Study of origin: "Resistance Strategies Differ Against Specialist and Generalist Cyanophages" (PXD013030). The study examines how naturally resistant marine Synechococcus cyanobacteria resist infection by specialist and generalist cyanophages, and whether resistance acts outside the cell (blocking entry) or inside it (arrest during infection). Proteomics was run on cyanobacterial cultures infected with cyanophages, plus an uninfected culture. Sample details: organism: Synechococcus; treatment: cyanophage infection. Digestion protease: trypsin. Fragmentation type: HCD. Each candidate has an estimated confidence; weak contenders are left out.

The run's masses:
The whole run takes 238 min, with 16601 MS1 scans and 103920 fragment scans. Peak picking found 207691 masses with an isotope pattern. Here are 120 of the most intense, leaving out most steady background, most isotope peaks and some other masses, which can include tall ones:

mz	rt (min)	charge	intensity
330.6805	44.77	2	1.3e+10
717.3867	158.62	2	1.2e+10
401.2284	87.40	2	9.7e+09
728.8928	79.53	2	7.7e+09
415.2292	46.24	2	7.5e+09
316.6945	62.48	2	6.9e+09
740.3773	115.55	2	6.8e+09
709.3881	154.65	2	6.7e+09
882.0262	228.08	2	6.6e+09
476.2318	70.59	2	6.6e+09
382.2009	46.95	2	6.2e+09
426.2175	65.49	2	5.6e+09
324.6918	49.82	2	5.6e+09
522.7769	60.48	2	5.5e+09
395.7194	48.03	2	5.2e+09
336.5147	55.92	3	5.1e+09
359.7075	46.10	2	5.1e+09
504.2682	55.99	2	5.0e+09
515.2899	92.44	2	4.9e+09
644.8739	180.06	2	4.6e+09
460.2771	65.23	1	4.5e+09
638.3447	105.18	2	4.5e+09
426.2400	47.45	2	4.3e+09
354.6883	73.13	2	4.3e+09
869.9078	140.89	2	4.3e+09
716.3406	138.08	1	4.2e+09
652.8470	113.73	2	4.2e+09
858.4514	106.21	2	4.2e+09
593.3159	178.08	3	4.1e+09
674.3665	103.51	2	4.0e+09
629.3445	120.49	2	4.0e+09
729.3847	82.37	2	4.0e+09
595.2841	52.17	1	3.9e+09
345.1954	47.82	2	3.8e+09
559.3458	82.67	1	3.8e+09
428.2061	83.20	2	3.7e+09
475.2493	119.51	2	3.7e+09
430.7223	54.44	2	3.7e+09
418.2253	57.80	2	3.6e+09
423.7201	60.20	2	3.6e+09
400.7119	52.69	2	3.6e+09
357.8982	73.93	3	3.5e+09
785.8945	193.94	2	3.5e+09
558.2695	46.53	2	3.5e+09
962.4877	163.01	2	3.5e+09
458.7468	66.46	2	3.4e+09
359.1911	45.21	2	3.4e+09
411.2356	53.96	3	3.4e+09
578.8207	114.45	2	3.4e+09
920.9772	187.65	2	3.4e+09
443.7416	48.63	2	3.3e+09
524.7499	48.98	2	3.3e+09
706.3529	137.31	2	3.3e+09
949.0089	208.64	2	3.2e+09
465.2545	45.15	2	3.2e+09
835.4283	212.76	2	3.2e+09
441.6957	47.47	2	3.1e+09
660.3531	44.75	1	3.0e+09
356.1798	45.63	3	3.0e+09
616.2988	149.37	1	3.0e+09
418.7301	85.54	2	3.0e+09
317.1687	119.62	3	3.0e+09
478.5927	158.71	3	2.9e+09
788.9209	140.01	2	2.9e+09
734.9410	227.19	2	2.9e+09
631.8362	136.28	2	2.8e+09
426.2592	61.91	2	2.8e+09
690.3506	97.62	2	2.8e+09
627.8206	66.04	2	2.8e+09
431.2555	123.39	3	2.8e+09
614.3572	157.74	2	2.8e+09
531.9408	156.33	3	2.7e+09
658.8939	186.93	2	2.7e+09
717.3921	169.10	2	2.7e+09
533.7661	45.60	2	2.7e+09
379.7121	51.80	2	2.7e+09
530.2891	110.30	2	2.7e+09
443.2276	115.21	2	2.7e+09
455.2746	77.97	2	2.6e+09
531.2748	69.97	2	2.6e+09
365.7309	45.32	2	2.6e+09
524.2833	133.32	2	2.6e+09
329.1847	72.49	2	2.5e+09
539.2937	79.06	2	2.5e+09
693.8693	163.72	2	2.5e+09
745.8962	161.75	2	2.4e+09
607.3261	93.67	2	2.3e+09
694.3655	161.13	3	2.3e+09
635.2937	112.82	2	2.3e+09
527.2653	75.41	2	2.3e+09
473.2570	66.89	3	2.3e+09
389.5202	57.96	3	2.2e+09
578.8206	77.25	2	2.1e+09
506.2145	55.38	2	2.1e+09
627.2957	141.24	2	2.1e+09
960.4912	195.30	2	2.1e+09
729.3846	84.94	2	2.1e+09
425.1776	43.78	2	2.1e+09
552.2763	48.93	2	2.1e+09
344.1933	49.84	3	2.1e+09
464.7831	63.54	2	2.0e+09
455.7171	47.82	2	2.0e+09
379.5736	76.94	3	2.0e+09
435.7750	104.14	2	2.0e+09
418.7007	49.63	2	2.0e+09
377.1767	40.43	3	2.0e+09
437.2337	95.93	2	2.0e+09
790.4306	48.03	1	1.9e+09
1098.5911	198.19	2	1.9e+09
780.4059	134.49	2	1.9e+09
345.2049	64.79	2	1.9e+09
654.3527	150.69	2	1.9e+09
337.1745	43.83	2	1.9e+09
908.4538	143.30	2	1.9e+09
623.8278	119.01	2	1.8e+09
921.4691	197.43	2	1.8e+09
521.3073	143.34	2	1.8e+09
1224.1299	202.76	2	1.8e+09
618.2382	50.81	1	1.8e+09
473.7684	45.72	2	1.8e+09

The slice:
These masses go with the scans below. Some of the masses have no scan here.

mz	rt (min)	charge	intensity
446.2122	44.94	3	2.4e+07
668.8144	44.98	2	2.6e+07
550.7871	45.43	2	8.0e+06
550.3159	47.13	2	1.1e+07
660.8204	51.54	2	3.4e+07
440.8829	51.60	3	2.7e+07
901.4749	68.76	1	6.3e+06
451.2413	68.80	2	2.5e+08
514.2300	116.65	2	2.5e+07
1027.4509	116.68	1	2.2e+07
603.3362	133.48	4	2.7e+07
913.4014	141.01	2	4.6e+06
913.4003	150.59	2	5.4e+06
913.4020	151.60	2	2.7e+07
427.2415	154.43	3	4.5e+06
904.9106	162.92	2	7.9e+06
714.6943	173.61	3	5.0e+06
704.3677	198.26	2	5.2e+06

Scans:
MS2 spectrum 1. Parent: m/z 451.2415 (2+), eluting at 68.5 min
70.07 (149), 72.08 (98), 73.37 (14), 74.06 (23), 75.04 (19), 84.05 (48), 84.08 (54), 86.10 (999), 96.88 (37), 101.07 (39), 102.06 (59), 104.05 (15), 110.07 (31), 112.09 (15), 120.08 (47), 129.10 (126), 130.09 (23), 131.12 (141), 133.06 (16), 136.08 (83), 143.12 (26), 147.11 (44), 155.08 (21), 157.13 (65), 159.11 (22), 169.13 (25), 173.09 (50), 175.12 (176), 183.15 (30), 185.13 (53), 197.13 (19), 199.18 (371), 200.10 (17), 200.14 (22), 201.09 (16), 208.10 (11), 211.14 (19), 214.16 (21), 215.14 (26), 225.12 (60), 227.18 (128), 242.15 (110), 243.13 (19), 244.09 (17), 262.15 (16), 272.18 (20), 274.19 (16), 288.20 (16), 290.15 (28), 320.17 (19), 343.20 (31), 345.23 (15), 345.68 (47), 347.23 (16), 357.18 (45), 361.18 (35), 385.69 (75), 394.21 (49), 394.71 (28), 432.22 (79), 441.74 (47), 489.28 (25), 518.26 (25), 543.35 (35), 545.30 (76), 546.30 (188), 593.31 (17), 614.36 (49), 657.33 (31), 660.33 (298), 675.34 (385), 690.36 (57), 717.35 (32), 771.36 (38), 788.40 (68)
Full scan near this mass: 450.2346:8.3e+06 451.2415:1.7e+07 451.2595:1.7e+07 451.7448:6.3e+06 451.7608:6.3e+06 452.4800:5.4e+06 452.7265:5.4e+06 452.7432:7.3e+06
Best match: LQDLAADR
Certainty: 0.99
Not ruled out: none found
Annotation: 84.05 is Q-NH3 immonium; 86.10 is L/I immonium; 101.07 is Q immonium; 112.09 is R-NH3 immonium; 157.13 is internal-LA-CO; 175.12 is y1; 185.13 is internal-LA; 214.16 is a2; 225.12 is b2-NH3; 242.15 is b2; 244.09 is internal-QD; 290.15 is y2; 357.18 is b3; 361.18 is y3; 385.69 is y7-H2O++; 432.22 is y4; 545.30 is y5; 660.33 is y6; 771.36 is y7-NH3
Apparently also in the isolation window: LLEGGSAVR (2+), giving 227.18 is b2; 274.19 is y2; 345.23 is y3; 489.28 is y5; 546.30 is y6; 675.34 is y7

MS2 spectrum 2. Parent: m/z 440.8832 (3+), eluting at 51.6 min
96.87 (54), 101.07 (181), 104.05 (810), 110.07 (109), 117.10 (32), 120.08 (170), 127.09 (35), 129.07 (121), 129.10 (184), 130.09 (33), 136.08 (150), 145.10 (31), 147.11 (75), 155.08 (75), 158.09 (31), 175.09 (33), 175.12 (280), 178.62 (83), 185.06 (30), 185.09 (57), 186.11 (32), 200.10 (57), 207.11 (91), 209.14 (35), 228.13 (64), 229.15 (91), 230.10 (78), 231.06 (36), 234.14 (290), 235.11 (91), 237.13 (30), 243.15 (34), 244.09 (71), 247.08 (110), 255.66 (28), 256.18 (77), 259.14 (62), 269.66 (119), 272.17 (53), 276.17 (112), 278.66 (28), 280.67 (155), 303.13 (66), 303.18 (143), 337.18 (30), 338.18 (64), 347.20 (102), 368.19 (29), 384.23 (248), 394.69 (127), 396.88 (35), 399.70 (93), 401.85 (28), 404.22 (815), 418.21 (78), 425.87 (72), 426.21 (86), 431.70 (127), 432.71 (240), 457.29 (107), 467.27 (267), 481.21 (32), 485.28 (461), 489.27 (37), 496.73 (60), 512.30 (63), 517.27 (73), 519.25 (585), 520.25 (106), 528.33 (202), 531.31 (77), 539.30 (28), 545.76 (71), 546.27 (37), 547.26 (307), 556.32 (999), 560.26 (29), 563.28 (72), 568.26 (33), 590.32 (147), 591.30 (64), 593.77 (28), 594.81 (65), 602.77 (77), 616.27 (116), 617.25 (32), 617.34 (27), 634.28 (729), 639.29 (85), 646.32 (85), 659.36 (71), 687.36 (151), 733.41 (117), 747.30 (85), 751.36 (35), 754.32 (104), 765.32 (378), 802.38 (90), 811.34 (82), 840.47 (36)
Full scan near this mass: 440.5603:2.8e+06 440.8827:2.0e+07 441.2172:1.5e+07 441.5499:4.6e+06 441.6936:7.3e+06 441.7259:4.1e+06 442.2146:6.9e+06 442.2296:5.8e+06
Best match: RVQTAMDDGATR
Certainty: 0.99
Not ruled out: none found
Annotation: 101.07 is Q immonium; 104.05 is M immonium; 120.08 is b2-NH3++; 129.07 is internal-GA; 158.09 is y1-NH3; 175.12 is y1; 228.13 is internal-VQ; 231.06 is internal-DD; 234.14 is b4-H2O++; 243.15 is b4++; 244.09 is internal-DGA; 247.08 is internal-MD; 256.18 is b2; 259.14 is y2-NH3; 269.66 is b5-H2O++; 276.17 is y2; 278.66 is b5++; 347.20 is y3; 384.23 is b3; 404.22 is y4; 467.27 is b4-H2O; 485.28 is b4; 519.25 is y5; 528.33 is a5; 556.32 is b5; 616.27 is y6-H2O; 617.25 is y6-NH3; 634.28 is y6; 687.36 is b6; 747.30 is y7-H2O; 765.32 is y7; 802.38 is b7

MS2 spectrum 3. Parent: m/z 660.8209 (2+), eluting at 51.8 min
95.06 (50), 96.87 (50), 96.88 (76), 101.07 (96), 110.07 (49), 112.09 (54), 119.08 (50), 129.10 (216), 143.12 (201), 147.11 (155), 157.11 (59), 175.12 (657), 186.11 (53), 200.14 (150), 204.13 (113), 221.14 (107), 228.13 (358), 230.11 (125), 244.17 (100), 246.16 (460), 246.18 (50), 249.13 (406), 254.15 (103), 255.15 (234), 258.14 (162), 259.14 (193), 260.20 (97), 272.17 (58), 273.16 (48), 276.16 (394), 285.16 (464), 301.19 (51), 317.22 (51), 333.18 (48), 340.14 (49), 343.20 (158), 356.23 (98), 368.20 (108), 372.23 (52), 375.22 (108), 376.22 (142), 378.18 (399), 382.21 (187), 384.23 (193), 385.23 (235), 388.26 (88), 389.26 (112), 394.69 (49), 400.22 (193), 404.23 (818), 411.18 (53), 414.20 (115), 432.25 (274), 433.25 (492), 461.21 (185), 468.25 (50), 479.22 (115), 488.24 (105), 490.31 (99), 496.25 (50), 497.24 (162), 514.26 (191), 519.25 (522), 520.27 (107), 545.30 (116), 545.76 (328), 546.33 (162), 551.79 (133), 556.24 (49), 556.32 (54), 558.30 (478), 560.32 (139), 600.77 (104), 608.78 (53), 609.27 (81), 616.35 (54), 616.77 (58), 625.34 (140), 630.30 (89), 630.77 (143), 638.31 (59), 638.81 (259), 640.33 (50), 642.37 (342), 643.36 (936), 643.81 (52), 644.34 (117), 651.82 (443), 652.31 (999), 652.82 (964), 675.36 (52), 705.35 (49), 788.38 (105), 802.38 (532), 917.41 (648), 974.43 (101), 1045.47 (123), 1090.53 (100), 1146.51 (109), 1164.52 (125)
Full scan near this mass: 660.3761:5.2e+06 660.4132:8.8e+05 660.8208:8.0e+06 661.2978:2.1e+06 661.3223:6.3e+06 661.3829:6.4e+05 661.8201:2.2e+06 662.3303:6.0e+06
The same neutral mass as scan 2, in a different charge state and at about the same time. Shared peaks include scan 2's b5, b7, y1, y4 and y5.
Best match: RVQTAMDDGATR
Certainty: 0.99
Not ruled out: none found
Annotation: 101.07 is Q immonium; 112.09 is R-NH3 immonium; 157.11 is y1-H2O; 175.12 is y1; 230.11 is internal-GAT; 259.14 is y2-NH3; 400.22 is internal-VQTA; 404.23 is y4; 519.25 is y5; 556.32 is b5; 651.82 is precursor-H2O++; 652.31 is precursor-NH3++; 802.38 is b7; 917.41 is b8; 974.43 is b9; 1045.47 is b10; 1146.51 is b11; 1164.52 is y11

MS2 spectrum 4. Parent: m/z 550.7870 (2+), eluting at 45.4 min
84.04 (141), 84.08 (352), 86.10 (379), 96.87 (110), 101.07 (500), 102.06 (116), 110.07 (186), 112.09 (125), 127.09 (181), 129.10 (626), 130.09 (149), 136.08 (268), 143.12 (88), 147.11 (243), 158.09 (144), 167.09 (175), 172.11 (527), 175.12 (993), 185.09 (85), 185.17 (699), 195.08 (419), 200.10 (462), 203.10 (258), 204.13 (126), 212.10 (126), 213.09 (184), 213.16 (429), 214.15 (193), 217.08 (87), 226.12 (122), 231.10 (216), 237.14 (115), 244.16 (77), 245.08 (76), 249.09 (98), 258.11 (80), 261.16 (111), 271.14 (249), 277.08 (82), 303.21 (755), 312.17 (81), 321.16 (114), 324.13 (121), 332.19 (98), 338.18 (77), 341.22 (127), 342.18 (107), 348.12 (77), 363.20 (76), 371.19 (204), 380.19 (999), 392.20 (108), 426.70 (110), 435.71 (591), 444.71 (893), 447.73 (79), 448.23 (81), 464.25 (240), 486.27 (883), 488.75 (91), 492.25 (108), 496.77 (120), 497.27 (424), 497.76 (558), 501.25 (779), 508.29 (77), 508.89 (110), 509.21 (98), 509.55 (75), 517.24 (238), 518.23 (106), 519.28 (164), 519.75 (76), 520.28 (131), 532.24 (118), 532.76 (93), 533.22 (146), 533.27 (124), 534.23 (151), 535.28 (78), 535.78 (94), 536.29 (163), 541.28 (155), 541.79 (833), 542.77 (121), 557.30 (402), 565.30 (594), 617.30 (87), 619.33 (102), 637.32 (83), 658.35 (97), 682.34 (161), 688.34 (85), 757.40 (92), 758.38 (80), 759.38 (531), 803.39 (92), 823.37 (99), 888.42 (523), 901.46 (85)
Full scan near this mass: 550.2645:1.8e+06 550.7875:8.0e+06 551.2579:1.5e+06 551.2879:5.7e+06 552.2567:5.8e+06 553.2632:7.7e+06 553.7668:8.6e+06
Best match: VLEH(cam)TTTSR
Certainty: 0.75
Not ruled out: none found
Annotation: 84.04 is E-H2O immonium; 86.10 is L/I immonium; 102.06 is E immonium; 110.07 is H immonium; 112.09 is R-NH3 immonium; 158.09 is y1-NH3; 175.12 is y1; 185.17 is a2; 213.16 is b2; 363.20 is y3; 371.19 is y6-H2O++; 380.19 is y6++; 435.71 is y7-H2O++; 444.71 is y7++; 464.25 is y4; 492.25 is y8-H2O++; 501.25 is y8++; 508.29 is a4; 536.29 is b4; 541.79 is precursor-H2O++; 565.30 is y5; 759.38 is y6; 888.42 is y7

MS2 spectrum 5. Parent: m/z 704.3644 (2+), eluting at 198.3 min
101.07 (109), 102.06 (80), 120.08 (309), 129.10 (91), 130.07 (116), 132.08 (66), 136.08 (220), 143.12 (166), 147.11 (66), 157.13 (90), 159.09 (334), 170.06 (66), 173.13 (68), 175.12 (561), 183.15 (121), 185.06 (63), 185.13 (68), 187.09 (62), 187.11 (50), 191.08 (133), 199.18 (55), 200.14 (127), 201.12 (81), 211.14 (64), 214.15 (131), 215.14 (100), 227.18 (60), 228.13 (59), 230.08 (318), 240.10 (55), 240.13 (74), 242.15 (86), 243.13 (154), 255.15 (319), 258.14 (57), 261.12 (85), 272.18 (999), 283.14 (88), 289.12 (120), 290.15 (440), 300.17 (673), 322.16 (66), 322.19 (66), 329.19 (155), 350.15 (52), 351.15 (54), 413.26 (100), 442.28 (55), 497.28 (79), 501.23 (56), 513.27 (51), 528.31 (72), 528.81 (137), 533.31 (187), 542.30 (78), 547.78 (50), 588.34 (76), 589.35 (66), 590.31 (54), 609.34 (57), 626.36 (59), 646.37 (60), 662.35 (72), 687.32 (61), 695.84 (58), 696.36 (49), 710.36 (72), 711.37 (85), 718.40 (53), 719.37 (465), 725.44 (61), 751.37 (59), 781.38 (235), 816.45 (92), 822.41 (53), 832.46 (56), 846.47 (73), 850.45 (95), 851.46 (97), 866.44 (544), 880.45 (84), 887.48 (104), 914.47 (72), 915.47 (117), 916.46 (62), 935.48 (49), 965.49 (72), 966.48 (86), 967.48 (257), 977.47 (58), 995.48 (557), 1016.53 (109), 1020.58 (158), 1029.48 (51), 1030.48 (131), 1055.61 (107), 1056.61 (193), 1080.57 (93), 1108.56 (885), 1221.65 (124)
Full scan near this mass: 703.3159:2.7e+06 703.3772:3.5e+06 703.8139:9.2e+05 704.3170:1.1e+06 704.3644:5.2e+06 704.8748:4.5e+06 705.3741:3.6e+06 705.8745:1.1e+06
Best match: WLLEFGEGTLSR
Certainty: 0.90
Not ruled out: none found
Annotation: 102.06 is E immonium; 120.08 is F immonium; 159.09 is W immonium; 173.13 is internal-LS-CO; 175.12 is y1; 199.18 is internal-LL-CO; 201.12 is internal-LS; 215.14 is internal-TL; 227.18 is internal-LL; 243.13 is internal-LE; 272.18 is a2; 300.17 is b2; 413.26 is b3; 533.31 is y5; 542.30 is b4; 662.35 is y6; 719.37 is y7; 866.44 is y8; 977.47 is y9-H2O; 995.48 is y9; 1108.56 is y10; 1221.65 is y11

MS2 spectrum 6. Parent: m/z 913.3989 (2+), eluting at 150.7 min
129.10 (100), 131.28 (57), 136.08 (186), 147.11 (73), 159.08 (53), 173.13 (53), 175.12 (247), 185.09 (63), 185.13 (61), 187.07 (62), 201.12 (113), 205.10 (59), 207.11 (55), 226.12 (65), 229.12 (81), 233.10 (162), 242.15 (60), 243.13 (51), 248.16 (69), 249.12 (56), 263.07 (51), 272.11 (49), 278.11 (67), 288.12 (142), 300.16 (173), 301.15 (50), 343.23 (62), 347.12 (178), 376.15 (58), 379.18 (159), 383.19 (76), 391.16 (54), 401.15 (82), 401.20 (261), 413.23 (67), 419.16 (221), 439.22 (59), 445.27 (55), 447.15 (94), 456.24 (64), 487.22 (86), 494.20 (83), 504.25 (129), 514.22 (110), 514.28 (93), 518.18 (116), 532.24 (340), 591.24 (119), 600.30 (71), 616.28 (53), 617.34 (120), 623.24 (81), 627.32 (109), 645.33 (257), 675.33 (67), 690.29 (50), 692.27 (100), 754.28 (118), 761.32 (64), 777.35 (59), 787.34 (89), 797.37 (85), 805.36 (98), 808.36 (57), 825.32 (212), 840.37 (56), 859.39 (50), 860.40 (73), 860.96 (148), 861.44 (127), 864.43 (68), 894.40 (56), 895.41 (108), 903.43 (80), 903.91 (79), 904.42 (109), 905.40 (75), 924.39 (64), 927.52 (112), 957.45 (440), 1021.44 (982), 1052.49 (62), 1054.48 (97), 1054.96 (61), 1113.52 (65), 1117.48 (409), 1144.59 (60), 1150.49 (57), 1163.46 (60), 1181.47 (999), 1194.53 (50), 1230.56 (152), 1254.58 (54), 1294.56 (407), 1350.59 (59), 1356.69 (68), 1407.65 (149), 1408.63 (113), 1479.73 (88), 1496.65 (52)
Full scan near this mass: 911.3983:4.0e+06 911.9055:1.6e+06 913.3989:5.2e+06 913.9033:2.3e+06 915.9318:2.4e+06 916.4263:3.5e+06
Best match: MTGELIC(cam)PVAMEN(deam)GM(ox)R
Certainty: 0.99
Not ruled out: none found
Annotation: 159.08 is internal-TG; 175.12 is y1; 187.07 is internal-GE; 205.10 is a2; 233.10 is b2; 243.13 is internal-EL; 272.11 is b3-H2O; 288.12 is internal-TGE; 300.16 is internal-GEL; 379.18 is y3; 401.15 is b4-H2O; 401.20 is internal-TGEL; 419.16 is b4; 494.20 is y4; 504.25 is a5; 532.24 is b5; 591.24 is y10++; 617.34 is a6; 623.24 is y5; 627.32 is b6-H2O; 645.33 is b6; 690.29 is y6-CH4SO; 754.28 is y6; 787.34 is b7-H2O; 797.37 is y14++; 805.36 is b7; 825.32 is y7; 860.40 is y8-CH4SO; 924.39 is y8; 957.45 is y9-CH4SO; 1021.44 is y9; 1117.48 is y10-CH4SO; 1163.46 is y10-H2O; 1181.47 is y10; 1230.56 is y11-CH4SO; 1294.56 is y11; 1407.65 is y12

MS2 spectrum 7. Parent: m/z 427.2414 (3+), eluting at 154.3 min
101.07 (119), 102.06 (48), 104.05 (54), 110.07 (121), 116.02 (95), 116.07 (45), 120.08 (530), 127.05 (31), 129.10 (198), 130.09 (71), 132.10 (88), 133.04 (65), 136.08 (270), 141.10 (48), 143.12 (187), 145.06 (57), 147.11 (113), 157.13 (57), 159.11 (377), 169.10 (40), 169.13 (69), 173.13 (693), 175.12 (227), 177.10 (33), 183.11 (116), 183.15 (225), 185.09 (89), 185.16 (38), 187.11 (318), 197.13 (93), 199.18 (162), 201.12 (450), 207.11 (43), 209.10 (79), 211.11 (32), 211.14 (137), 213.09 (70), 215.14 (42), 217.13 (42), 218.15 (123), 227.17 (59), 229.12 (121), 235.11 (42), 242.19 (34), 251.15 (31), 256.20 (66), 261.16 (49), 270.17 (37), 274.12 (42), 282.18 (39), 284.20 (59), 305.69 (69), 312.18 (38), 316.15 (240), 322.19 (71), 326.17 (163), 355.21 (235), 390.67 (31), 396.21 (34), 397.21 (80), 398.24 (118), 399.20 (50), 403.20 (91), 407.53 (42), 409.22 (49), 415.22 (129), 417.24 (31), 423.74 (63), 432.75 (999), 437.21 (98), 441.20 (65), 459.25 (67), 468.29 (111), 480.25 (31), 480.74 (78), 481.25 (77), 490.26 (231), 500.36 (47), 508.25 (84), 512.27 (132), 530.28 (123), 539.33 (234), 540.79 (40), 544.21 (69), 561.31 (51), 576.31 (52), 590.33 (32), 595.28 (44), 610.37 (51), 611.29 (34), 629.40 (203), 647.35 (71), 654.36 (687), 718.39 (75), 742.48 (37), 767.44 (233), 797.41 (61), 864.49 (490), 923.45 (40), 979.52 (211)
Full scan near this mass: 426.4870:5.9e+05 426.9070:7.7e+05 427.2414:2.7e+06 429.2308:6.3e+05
Best match: VSLDPLDALHAK as its M+1 isotope
Certainty: 0.99
Not ruled out: none found
Annotation: 110.07 is H immonium; 129.10 is y1-H2O; 130.09 is y1-NH3; 147.11 is y1; 159.11 is a2; 169.10 is b2-H2O; 183.15 is internal-PL-CO; 185.09 is internal-DP-CO; 187.11 is b2; 201.12 is y2-NH3; 209.10 is internal-HA; 211.14 is internal-PL; 213.09 is internal-DP; 218.15 is y2; 229.12 is internal-LD; 251.15 is internal-LH; 270.17 is y5++; 282.18 is b3-H2O; 316.15 is internal-SLD; 322.19 is internal-ALH; 326.17 is internal-LDP; 355.21 is y3; 397.21 is b4-H2O; 415.22 is b4; 423.74 is y8-H2O++; 432.75 is y8++; 437.21 is internal-DALH; 441.20 is internal-DPLD; 468.29 is y4; 490.26 is y9++; 512.27 is b5; 539.33 is y5; 647.35 is internal-PLDALH; 654.36 is y6; 767.44 is y7; 864.49 is y8; 979.52 is y9

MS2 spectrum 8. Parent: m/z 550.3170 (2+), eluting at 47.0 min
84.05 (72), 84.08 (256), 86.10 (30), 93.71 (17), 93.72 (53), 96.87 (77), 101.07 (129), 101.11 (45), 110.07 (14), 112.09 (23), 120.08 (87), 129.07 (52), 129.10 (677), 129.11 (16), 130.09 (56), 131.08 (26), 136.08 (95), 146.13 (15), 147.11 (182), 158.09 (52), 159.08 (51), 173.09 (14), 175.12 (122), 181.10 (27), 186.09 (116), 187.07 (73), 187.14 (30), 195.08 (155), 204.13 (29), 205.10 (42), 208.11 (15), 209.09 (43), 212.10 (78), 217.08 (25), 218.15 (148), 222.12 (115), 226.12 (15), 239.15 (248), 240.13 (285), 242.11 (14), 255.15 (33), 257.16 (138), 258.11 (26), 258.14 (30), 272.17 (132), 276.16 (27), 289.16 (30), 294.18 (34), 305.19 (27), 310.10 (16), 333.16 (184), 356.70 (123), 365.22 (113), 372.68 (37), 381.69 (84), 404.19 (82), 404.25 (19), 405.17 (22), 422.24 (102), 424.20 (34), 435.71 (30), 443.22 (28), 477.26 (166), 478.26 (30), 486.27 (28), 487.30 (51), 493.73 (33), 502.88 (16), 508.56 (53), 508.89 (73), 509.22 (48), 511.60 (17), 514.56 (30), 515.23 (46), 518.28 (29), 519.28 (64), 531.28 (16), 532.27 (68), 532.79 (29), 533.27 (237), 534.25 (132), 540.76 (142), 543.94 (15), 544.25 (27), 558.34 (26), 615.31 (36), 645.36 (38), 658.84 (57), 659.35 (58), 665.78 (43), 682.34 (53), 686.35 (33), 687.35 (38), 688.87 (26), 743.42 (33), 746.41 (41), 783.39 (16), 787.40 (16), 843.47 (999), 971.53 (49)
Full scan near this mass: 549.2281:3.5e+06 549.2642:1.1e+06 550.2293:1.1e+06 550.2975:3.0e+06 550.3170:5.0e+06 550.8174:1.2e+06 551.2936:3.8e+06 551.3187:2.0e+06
Best match: KQPTSAAAVAR
Certainty: 0.99
Not ruled out: none found
Annotation: 84.05 is Q-NH3 immonium; 84.08 is K-NH3 immonium; 101.07 is Q immonium; 101.11 is a1; 112.09 is R-NH3 immonium; 158.09 is y1-NH3; 175.12 is y1; 239.15 is b2-H2O; 240.13 is b2-NH3; 257.16 is b2; 422.24 is y9++; 477.26 is y10-H2O++; 486.27 is y10++; 487.30 is y5; 558.34 is y6; 645.36 is y7; 746.41 is y8; 843.47 is y9; 971.53 is y10

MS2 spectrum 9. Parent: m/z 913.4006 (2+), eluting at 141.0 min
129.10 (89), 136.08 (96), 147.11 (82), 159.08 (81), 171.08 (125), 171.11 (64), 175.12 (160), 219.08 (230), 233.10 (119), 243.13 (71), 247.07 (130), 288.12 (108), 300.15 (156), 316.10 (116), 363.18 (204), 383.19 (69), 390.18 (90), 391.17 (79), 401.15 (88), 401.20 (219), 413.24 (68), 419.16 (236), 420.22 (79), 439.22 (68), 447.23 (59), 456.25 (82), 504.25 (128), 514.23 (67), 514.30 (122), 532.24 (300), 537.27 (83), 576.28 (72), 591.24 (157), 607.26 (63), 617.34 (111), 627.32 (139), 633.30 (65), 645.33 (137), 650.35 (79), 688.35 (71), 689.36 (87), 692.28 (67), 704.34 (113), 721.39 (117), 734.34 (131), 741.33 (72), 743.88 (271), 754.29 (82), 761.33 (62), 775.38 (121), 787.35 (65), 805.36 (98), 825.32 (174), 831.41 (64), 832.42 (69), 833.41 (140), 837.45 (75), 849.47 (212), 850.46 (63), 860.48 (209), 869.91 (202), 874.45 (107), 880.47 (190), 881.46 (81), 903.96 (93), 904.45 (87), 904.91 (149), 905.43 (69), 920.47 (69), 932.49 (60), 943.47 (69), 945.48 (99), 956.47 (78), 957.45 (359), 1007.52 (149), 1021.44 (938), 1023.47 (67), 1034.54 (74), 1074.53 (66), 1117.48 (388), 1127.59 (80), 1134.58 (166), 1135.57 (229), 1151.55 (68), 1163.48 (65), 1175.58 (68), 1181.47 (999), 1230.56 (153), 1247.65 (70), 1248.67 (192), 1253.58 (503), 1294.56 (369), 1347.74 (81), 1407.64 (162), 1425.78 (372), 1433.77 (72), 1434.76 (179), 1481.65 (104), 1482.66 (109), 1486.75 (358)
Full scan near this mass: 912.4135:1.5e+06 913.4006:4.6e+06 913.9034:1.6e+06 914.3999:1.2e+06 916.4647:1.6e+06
Same precursor as scan 6, but 10 min earlier. A modification may sit on another residue here, which would move the fragments between the two sites. Shared peaks include that scan's y1, y6, y7, y9, y10, y10++, y11 and y12.
Best match: MTGELIC(cam)PVAM(ox)EN(deam)GMR
Certainty: 0.98
Not ruled out: none found
Annotation: 175.12 is y1; 233.10 is b2; 288.12 is internal-TGE; 300.15 is internal-GEL; 363.18 is y3; 401.15 is b4-H2O; 401.20 is internal-TGEL; 413.24 is internal-GELI; 419.16 is b4; 504.25 is a5; 514.23 is b5-H2O; 532.24 is b5; 591.24 is y10++; 617.34 is a6; 627.32 is b6-H2O; 645.33 is b6; 754.29 is y6; 787.35 is b7-H2O; 805.36 is b7; 825.32 is y7; 957.45 is y9-CH4SO; 1021.44 is y9; 1117.48 is y10-CH4SO; 1181.47 is y10; 1230.56 is y11-CH4SO; 1294.56 is y11; 1407.64 is y12

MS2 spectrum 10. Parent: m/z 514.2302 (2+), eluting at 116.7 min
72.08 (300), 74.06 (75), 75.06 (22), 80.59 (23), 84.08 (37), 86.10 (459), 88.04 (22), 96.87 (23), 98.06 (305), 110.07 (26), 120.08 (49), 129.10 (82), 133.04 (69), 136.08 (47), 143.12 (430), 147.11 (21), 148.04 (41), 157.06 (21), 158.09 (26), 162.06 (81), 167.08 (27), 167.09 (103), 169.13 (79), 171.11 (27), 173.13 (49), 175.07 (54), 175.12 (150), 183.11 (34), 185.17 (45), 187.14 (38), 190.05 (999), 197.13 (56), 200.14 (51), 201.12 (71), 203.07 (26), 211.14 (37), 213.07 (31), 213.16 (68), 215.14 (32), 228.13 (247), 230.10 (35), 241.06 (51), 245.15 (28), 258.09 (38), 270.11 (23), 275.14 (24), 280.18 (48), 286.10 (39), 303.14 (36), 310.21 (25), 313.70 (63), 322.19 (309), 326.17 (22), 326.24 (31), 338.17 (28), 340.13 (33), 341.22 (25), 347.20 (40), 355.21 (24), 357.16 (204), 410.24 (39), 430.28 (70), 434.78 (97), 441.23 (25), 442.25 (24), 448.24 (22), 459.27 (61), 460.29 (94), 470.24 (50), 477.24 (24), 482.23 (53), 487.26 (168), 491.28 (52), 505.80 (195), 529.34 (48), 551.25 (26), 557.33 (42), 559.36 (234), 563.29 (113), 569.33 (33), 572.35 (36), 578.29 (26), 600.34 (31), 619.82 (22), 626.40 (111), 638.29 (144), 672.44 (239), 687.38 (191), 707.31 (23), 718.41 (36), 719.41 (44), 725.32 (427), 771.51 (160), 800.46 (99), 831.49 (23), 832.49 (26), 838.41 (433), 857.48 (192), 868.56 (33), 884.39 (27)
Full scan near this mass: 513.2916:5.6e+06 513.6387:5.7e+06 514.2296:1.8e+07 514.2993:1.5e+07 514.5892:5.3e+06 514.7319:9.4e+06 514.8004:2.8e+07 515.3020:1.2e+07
Best match: (ac)-M(ox)ISSNDFR
Certainty: 0.99
Not ruled out: none found
Annotation: 86.10 is L/I immonium; 88.04 is D immonium; 120.08 is F immonium; 158.09 is y1-NH3; 162.06 is a1; 175.12 is y1; 190.05 is b1; 275.14 is a2; 303.14 is b2; 322.19 is y2; 326.17 is b3-CH4SO; 482.23 is precursor-CH4SO++; 551.25 is y4; 638.29 is y5; 707.31 is y6-H2O; 725.32 is y6; 838.41 is y7
Apparently also in the isolation window: C(cam)PVIVLTAR (2+), giving 258.09 is b2; 347.20 is y3; 357.16 is b3; 460.29 is y4; 559.36 is y5; 672.44 is y6; 771.51 is y7; 868.56 is y8

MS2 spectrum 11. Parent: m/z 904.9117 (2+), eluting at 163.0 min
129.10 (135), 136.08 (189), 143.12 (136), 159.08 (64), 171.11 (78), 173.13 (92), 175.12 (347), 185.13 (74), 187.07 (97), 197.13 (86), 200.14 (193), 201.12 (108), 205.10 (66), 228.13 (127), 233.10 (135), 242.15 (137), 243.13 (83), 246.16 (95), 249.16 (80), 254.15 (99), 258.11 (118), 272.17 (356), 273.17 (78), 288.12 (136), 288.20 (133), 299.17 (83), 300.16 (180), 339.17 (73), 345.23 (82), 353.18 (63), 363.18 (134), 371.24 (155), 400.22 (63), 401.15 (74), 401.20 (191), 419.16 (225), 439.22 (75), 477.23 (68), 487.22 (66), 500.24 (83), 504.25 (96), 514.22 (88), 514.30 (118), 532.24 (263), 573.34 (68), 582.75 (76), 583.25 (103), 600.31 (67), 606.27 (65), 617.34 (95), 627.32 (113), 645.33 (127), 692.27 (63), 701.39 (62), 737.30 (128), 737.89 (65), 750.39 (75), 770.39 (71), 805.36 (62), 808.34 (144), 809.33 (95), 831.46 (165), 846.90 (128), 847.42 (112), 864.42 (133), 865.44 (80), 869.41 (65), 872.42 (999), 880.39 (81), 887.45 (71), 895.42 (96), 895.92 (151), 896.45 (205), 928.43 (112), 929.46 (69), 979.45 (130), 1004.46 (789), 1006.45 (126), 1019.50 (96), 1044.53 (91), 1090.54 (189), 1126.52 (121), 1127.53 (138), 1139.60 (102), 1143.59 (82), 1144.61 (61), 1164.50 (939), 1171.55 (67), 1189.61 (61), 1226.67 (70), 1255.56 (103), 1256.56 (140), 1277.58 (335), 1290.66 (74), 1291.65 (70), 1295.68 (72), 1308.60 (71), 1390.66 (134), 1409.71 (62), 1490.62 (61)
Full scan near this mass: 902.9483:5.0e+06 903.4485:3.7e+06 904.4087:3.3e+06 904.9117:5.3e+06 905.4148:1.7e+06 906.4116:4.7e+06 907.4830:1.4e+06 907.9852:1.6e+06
Against scan 6, the neutral mass is about 16.97 Da lighter. Shared peaks include scan 6's b2, b4, b5, b6, b7 and y1. Shifted by that mass: that scan's y4 to 477.23, y5 to 606.27, y6 to 737.30, y7 to 808.34, y9 to 1004.46.
Best match: MTGELIC(cam)PVAMENGMR
Certainty: 0.99
Not ruled out: none found
Annotation: 175.12 is y1; 205.10 is a2; 233.10 is b2; 288.12 is internal-TGE; 300.16 is internal-GEL; 363.18 is y3; 401.15 is b4-H2O; 401.20 is internal-TGEL; 419.16 is b4; 477.23 is y4; 504.25 is a5; 532.24 is b5; 582.75 is y10++; 583.25 is y10++ isotope; 606.27 is y5; 627.32 is b6-H2O; 645.33 is b6; 737.30 is y6; 805.36 is b7; 808.34 is y7; 1004.46 is y9; 1164.50 is y10; 1277.58 is y11; 1390.66 is y12

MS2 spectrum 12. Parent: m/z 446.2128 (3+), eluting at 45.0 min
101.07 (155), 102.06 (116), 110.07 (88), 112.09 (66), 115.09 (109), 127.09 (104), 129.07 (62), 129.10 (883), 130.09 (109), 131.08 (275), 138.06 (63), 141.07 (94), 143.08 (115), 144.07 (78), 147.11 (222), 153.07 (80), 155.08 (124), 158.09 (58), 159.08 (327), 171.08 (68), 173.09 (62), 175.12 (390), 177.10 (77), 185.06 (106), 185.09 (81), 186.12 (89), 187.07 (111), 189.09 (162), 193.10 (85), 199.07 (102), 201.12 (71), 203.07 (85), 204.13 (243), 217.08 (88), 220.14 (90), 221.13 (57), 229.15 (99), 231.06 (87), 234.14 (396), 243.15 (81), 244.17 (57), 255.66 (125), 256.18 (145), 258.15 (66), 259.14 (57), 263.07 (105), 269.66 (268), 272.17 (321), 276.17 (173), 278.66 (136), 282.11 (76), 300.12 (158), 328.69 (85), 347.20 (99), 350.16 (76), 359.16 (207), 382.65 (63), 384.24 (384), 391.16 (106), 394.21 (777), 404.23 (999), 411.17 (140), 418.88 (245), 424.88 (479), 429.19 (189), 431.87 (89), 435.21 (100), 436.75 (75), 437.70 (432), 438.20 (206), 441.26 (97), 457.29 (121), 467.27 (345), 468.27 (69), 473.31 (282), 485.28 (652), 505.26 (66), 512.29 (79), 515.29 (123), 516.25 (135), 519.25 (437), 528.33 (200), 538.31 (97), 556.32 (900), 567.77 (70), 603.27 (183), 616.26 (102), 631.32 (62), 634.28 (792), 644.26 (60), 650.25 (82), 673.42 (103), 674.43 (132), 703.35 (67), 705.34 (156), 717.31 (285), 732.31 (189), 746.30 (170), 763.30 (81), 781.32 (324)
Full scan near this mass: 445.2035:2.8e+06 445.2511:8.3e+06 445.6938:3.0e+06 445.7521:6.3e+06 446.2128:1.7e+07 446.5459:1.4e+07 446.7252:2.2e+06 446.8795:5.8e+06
Compared with scan 2, this peptide measures about 15.99 Da heavier. The peaks in common include scan 2's b5, b5++, y1, y2, y3, y4, y5 and y6. Shifted by that mass: scan 2's b6 to 703.35, y7 to 781.32.
Best match: RVQTAM(ox)DDGATR
Certainty: 0.99
Not ruled out: none found
Annotation: 101.07 is Q immonium; 112.09 is R-NH3 immonium; 158.09 is y1-NH3; 175.12 is y1; 234.14 is b4-H2O++; 243.15 is b4++; 256.18 is b2; 259.14 is y2-NH3; 269.66 is b5-H2O++; 276.17 is y2; 278.66 is b5++; 347.20 is y3; 359.16 is y7-CH4SO++; 382.65 is y7-NH3++; 384.24 is b3; 391.16 is y7++; 404.23 is y4; 424.88 is precursor-CH4SO+++; 457.29 is a4; 467.27 is b4-H2O; 485.28 is b4; 519.25 is y5; 528.33 is a5; 538.31 is b5-H2O; 556.32 is b5; 616.26 is y6-H2O; 634.28 is y6; 703.35 is b6; 717.31 is y7-CH4SO; 763.30 is y7-H2O; 781.32 is y7

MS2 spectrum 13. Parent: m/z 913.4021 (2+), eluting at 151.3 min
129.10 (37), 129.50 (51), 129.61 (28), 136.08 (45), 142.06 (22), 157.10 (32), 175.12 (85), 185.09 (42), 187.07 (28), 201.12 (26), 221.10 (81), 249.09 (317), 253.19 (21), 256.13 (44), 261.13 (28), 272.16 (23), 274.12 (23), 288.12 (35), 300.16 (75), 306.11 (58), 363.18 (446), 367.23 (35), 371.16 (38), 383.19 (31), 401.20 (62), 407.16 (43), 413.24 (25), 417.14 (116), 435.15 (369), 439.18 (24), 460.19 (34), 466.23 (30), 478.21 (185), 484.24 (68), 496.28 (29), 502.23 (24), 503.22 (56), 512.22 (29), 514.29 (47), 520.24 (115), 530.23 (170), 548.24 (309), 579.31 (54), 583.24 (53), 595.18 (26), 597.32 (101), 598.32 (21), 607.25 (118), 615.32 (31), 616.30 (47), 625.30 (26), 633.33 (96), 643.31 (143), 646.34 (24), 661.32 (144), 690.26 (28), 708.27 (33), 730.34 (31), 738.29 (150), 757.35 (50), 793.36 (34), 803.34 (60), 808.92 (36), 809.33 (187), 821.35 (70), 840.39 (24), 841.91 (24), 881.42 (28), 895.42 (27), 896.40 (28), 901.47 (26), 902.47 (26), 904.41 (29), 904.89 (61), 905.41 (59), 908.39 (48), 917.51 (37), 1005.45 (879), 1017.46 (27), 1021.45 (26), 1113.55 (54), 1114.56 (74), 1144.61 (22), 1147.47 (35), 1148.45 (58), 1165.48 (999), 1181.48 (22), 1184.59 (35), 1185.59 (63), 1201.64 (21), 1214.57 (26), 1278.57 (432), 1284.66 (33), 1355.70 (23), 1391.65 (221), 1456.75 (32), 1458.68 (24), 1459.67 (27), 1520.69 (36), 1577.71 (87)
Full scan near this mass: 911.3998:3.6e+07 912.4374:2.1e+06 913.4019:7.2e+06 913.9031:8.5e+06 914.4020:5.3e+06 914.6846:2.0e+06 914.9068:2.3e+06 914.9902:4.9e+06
Best match: M(ox)TGELIC(cam)PVAMEN(deam)GMR
Certainty: 0.99
Not ruled out: none found
Annotation: 175.12 is y1; 185.09 is b2-CH4SO; 187.07 is internal-GE; 221.10 is a2; 249.09 is b2; 274.12 is internal-IC(cam); 300.16 is internal-GEL; 306.11 is b3; 363.18 is y3; 371.16 is b4-CH4SO; 401.20 is internal-TGEL; 407.16 is a4; 413.24 is internal-GELI; 417.14 is b4-H2O; 435.15 is b4; 460.19 is y4-H2O; 478.21 is y4; 484.24 is b5-CH4SO; 520.24 is a5; 530.23 is b5-H2O; 548.24 is b5; 583.24 is y10++; 597.32 is b6-CH4SO; 607.25 is y5; 633.33 is a6; 643.31 is b6-H2O; 661.32 is b6; 738.29 is y6; 757.35 is b7-CH4SO; 793.36 is a7; 803.34 is b7-H2O; 809.33 is y7; 821.35 is b7; 904.89 is precursor-NH3++; 908.39 is y8; 1005.45 is y9; 1017.46 is b9; 1147.47 is y10-H2O; 1148.45 is y10-NH3; 1165.48 is y10; 1278.57 is y11; 1391.65 is y12; 1520.69 is y13; 1577.71 is y14

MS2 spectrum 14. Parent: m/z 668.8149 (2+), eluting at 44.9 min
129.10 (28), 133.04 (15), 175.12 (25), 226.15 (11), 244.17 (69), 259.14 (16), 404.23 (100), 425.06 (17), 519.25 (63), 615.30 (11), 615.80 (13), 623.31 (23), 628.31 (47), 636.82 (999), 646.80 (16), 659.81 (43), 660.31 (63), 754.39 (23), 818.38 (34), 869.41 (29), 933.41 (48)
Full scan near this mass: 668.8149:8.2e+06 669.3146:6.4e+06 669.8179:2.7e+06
The same neutral mass as scan 12, in a different charge state and at about the same time. Recurring here: scan 12's y1, y4 and y5.
Best match: RVQTAM(ox)DDGATR
Certainty: 0.90
Not ruled out: none found
Annotation: 175.12 is y1; 259.14 is y2-NH3; 404.23 is y4; 519.25 is y5; 636.82 is precursor-CH4SO++; 659.81 is precursor-H2O++; 660.31 is precursor-NH3++; 754.39 is b7-CH4SO; 818.38 is b7; 869.41 is b8-CH4SO; 933.41 is b8

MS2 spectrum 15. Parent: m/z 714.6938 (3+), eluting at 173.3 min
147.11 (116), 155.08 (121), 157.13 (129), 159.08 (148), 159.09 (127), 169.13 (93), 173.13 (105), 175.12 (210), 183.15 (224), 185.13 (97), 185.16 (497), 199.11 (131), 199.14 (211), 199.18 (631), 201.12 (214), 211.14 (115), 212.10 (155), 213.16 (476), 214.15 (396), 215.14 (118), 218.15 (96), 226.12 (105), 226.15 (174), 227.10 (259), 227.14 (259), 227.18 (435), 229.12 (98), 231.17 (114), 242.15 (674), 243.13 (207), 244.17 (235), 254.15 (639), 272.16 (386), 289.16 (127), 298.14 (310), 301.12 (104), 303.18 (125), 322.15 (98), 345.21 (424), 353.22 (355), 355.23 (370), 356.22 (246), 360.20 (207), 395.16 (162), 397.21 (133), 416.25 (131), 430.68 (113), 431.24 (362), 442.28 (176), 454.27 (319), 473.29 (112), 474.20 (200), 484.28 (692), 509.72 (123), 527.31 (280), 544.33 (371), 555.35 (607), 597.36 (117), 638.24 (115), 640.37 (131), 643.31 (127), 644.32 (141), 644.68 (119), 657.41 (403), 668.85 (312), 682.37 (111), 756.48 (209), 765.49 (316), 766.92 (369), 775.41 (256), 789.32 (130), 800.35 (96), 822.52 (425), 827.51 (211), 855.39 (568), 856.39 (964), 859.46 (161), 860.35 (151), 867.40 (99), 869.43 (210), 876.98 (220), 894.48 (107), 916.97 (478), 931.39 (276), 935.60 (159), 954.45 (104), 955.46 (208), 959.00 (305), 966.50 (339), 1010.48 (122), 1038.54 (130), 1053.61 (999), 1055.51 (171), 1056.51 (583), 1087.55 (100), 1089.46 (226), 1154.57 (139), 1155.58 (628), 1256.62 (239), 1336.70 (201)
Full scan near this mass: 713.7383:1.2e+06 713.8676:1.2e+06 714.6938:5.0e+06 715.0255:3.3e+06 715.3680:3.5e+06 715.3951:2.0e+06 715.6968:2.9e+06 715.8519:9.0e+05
Best match: SAPKDWDM(ox)AAPEAVLLAAGGR
Certainty: 0.99
Not ruled out: none found
Annotation: 159.08 is b2; 159.09 is W immonium; 175.12 is y1; 289.16 is y3; 360.20 is y4; 431.24 is y5; 474.20 is b8++; 509.72 is b9++; 527.31 is y11++; 640.37 is y7-NH3; 657.41 is y7; 756.48 is y8; 800.35 is b7; 827.51 is y9; 1053.61 is y11; 1089.46 is b10

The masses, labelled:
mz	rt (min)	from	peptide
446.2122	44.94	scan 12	RVQTAM(ox)DDGATR
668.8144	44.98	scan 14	RVQTAM(ox)DDGATR
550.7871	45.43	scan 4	VLEH(cam)TTTSR (uncertain)
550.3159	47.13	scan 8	KQPTSAAAVAR
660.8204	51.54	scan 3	RVQTAMDDGATR
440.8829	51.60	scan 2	RVQTAMDDGATR
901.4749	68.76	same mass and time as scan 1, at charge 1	LQDLAADR
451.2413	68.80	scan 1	LQDLAADR
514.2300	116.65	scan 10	(ac)-M(ox)ISSNDFR
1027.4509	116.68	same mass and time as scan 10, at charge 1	(ac)-M(ox)ISSNDFR
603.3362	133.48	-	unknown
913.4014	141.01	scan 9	MTGELIC(cam)PVAM(ox)EN(deam)GMR
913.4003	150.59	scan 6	MTGELIC(cam)PVAMEN(deam)GM(ox)R
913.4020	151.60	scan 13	M(ox)TGELIC(cam)PVAMEN(deam)GMR
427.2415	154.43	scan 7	VSLDPLDALHAK as its M+1 isotope
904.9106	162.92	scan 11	MTGELIC(cam)PVAMENGMR
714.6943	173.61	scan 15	SAPKDWDM(ox)AAPEAVLLAAGGR
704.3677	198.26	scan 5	WLLEFGEGTLSR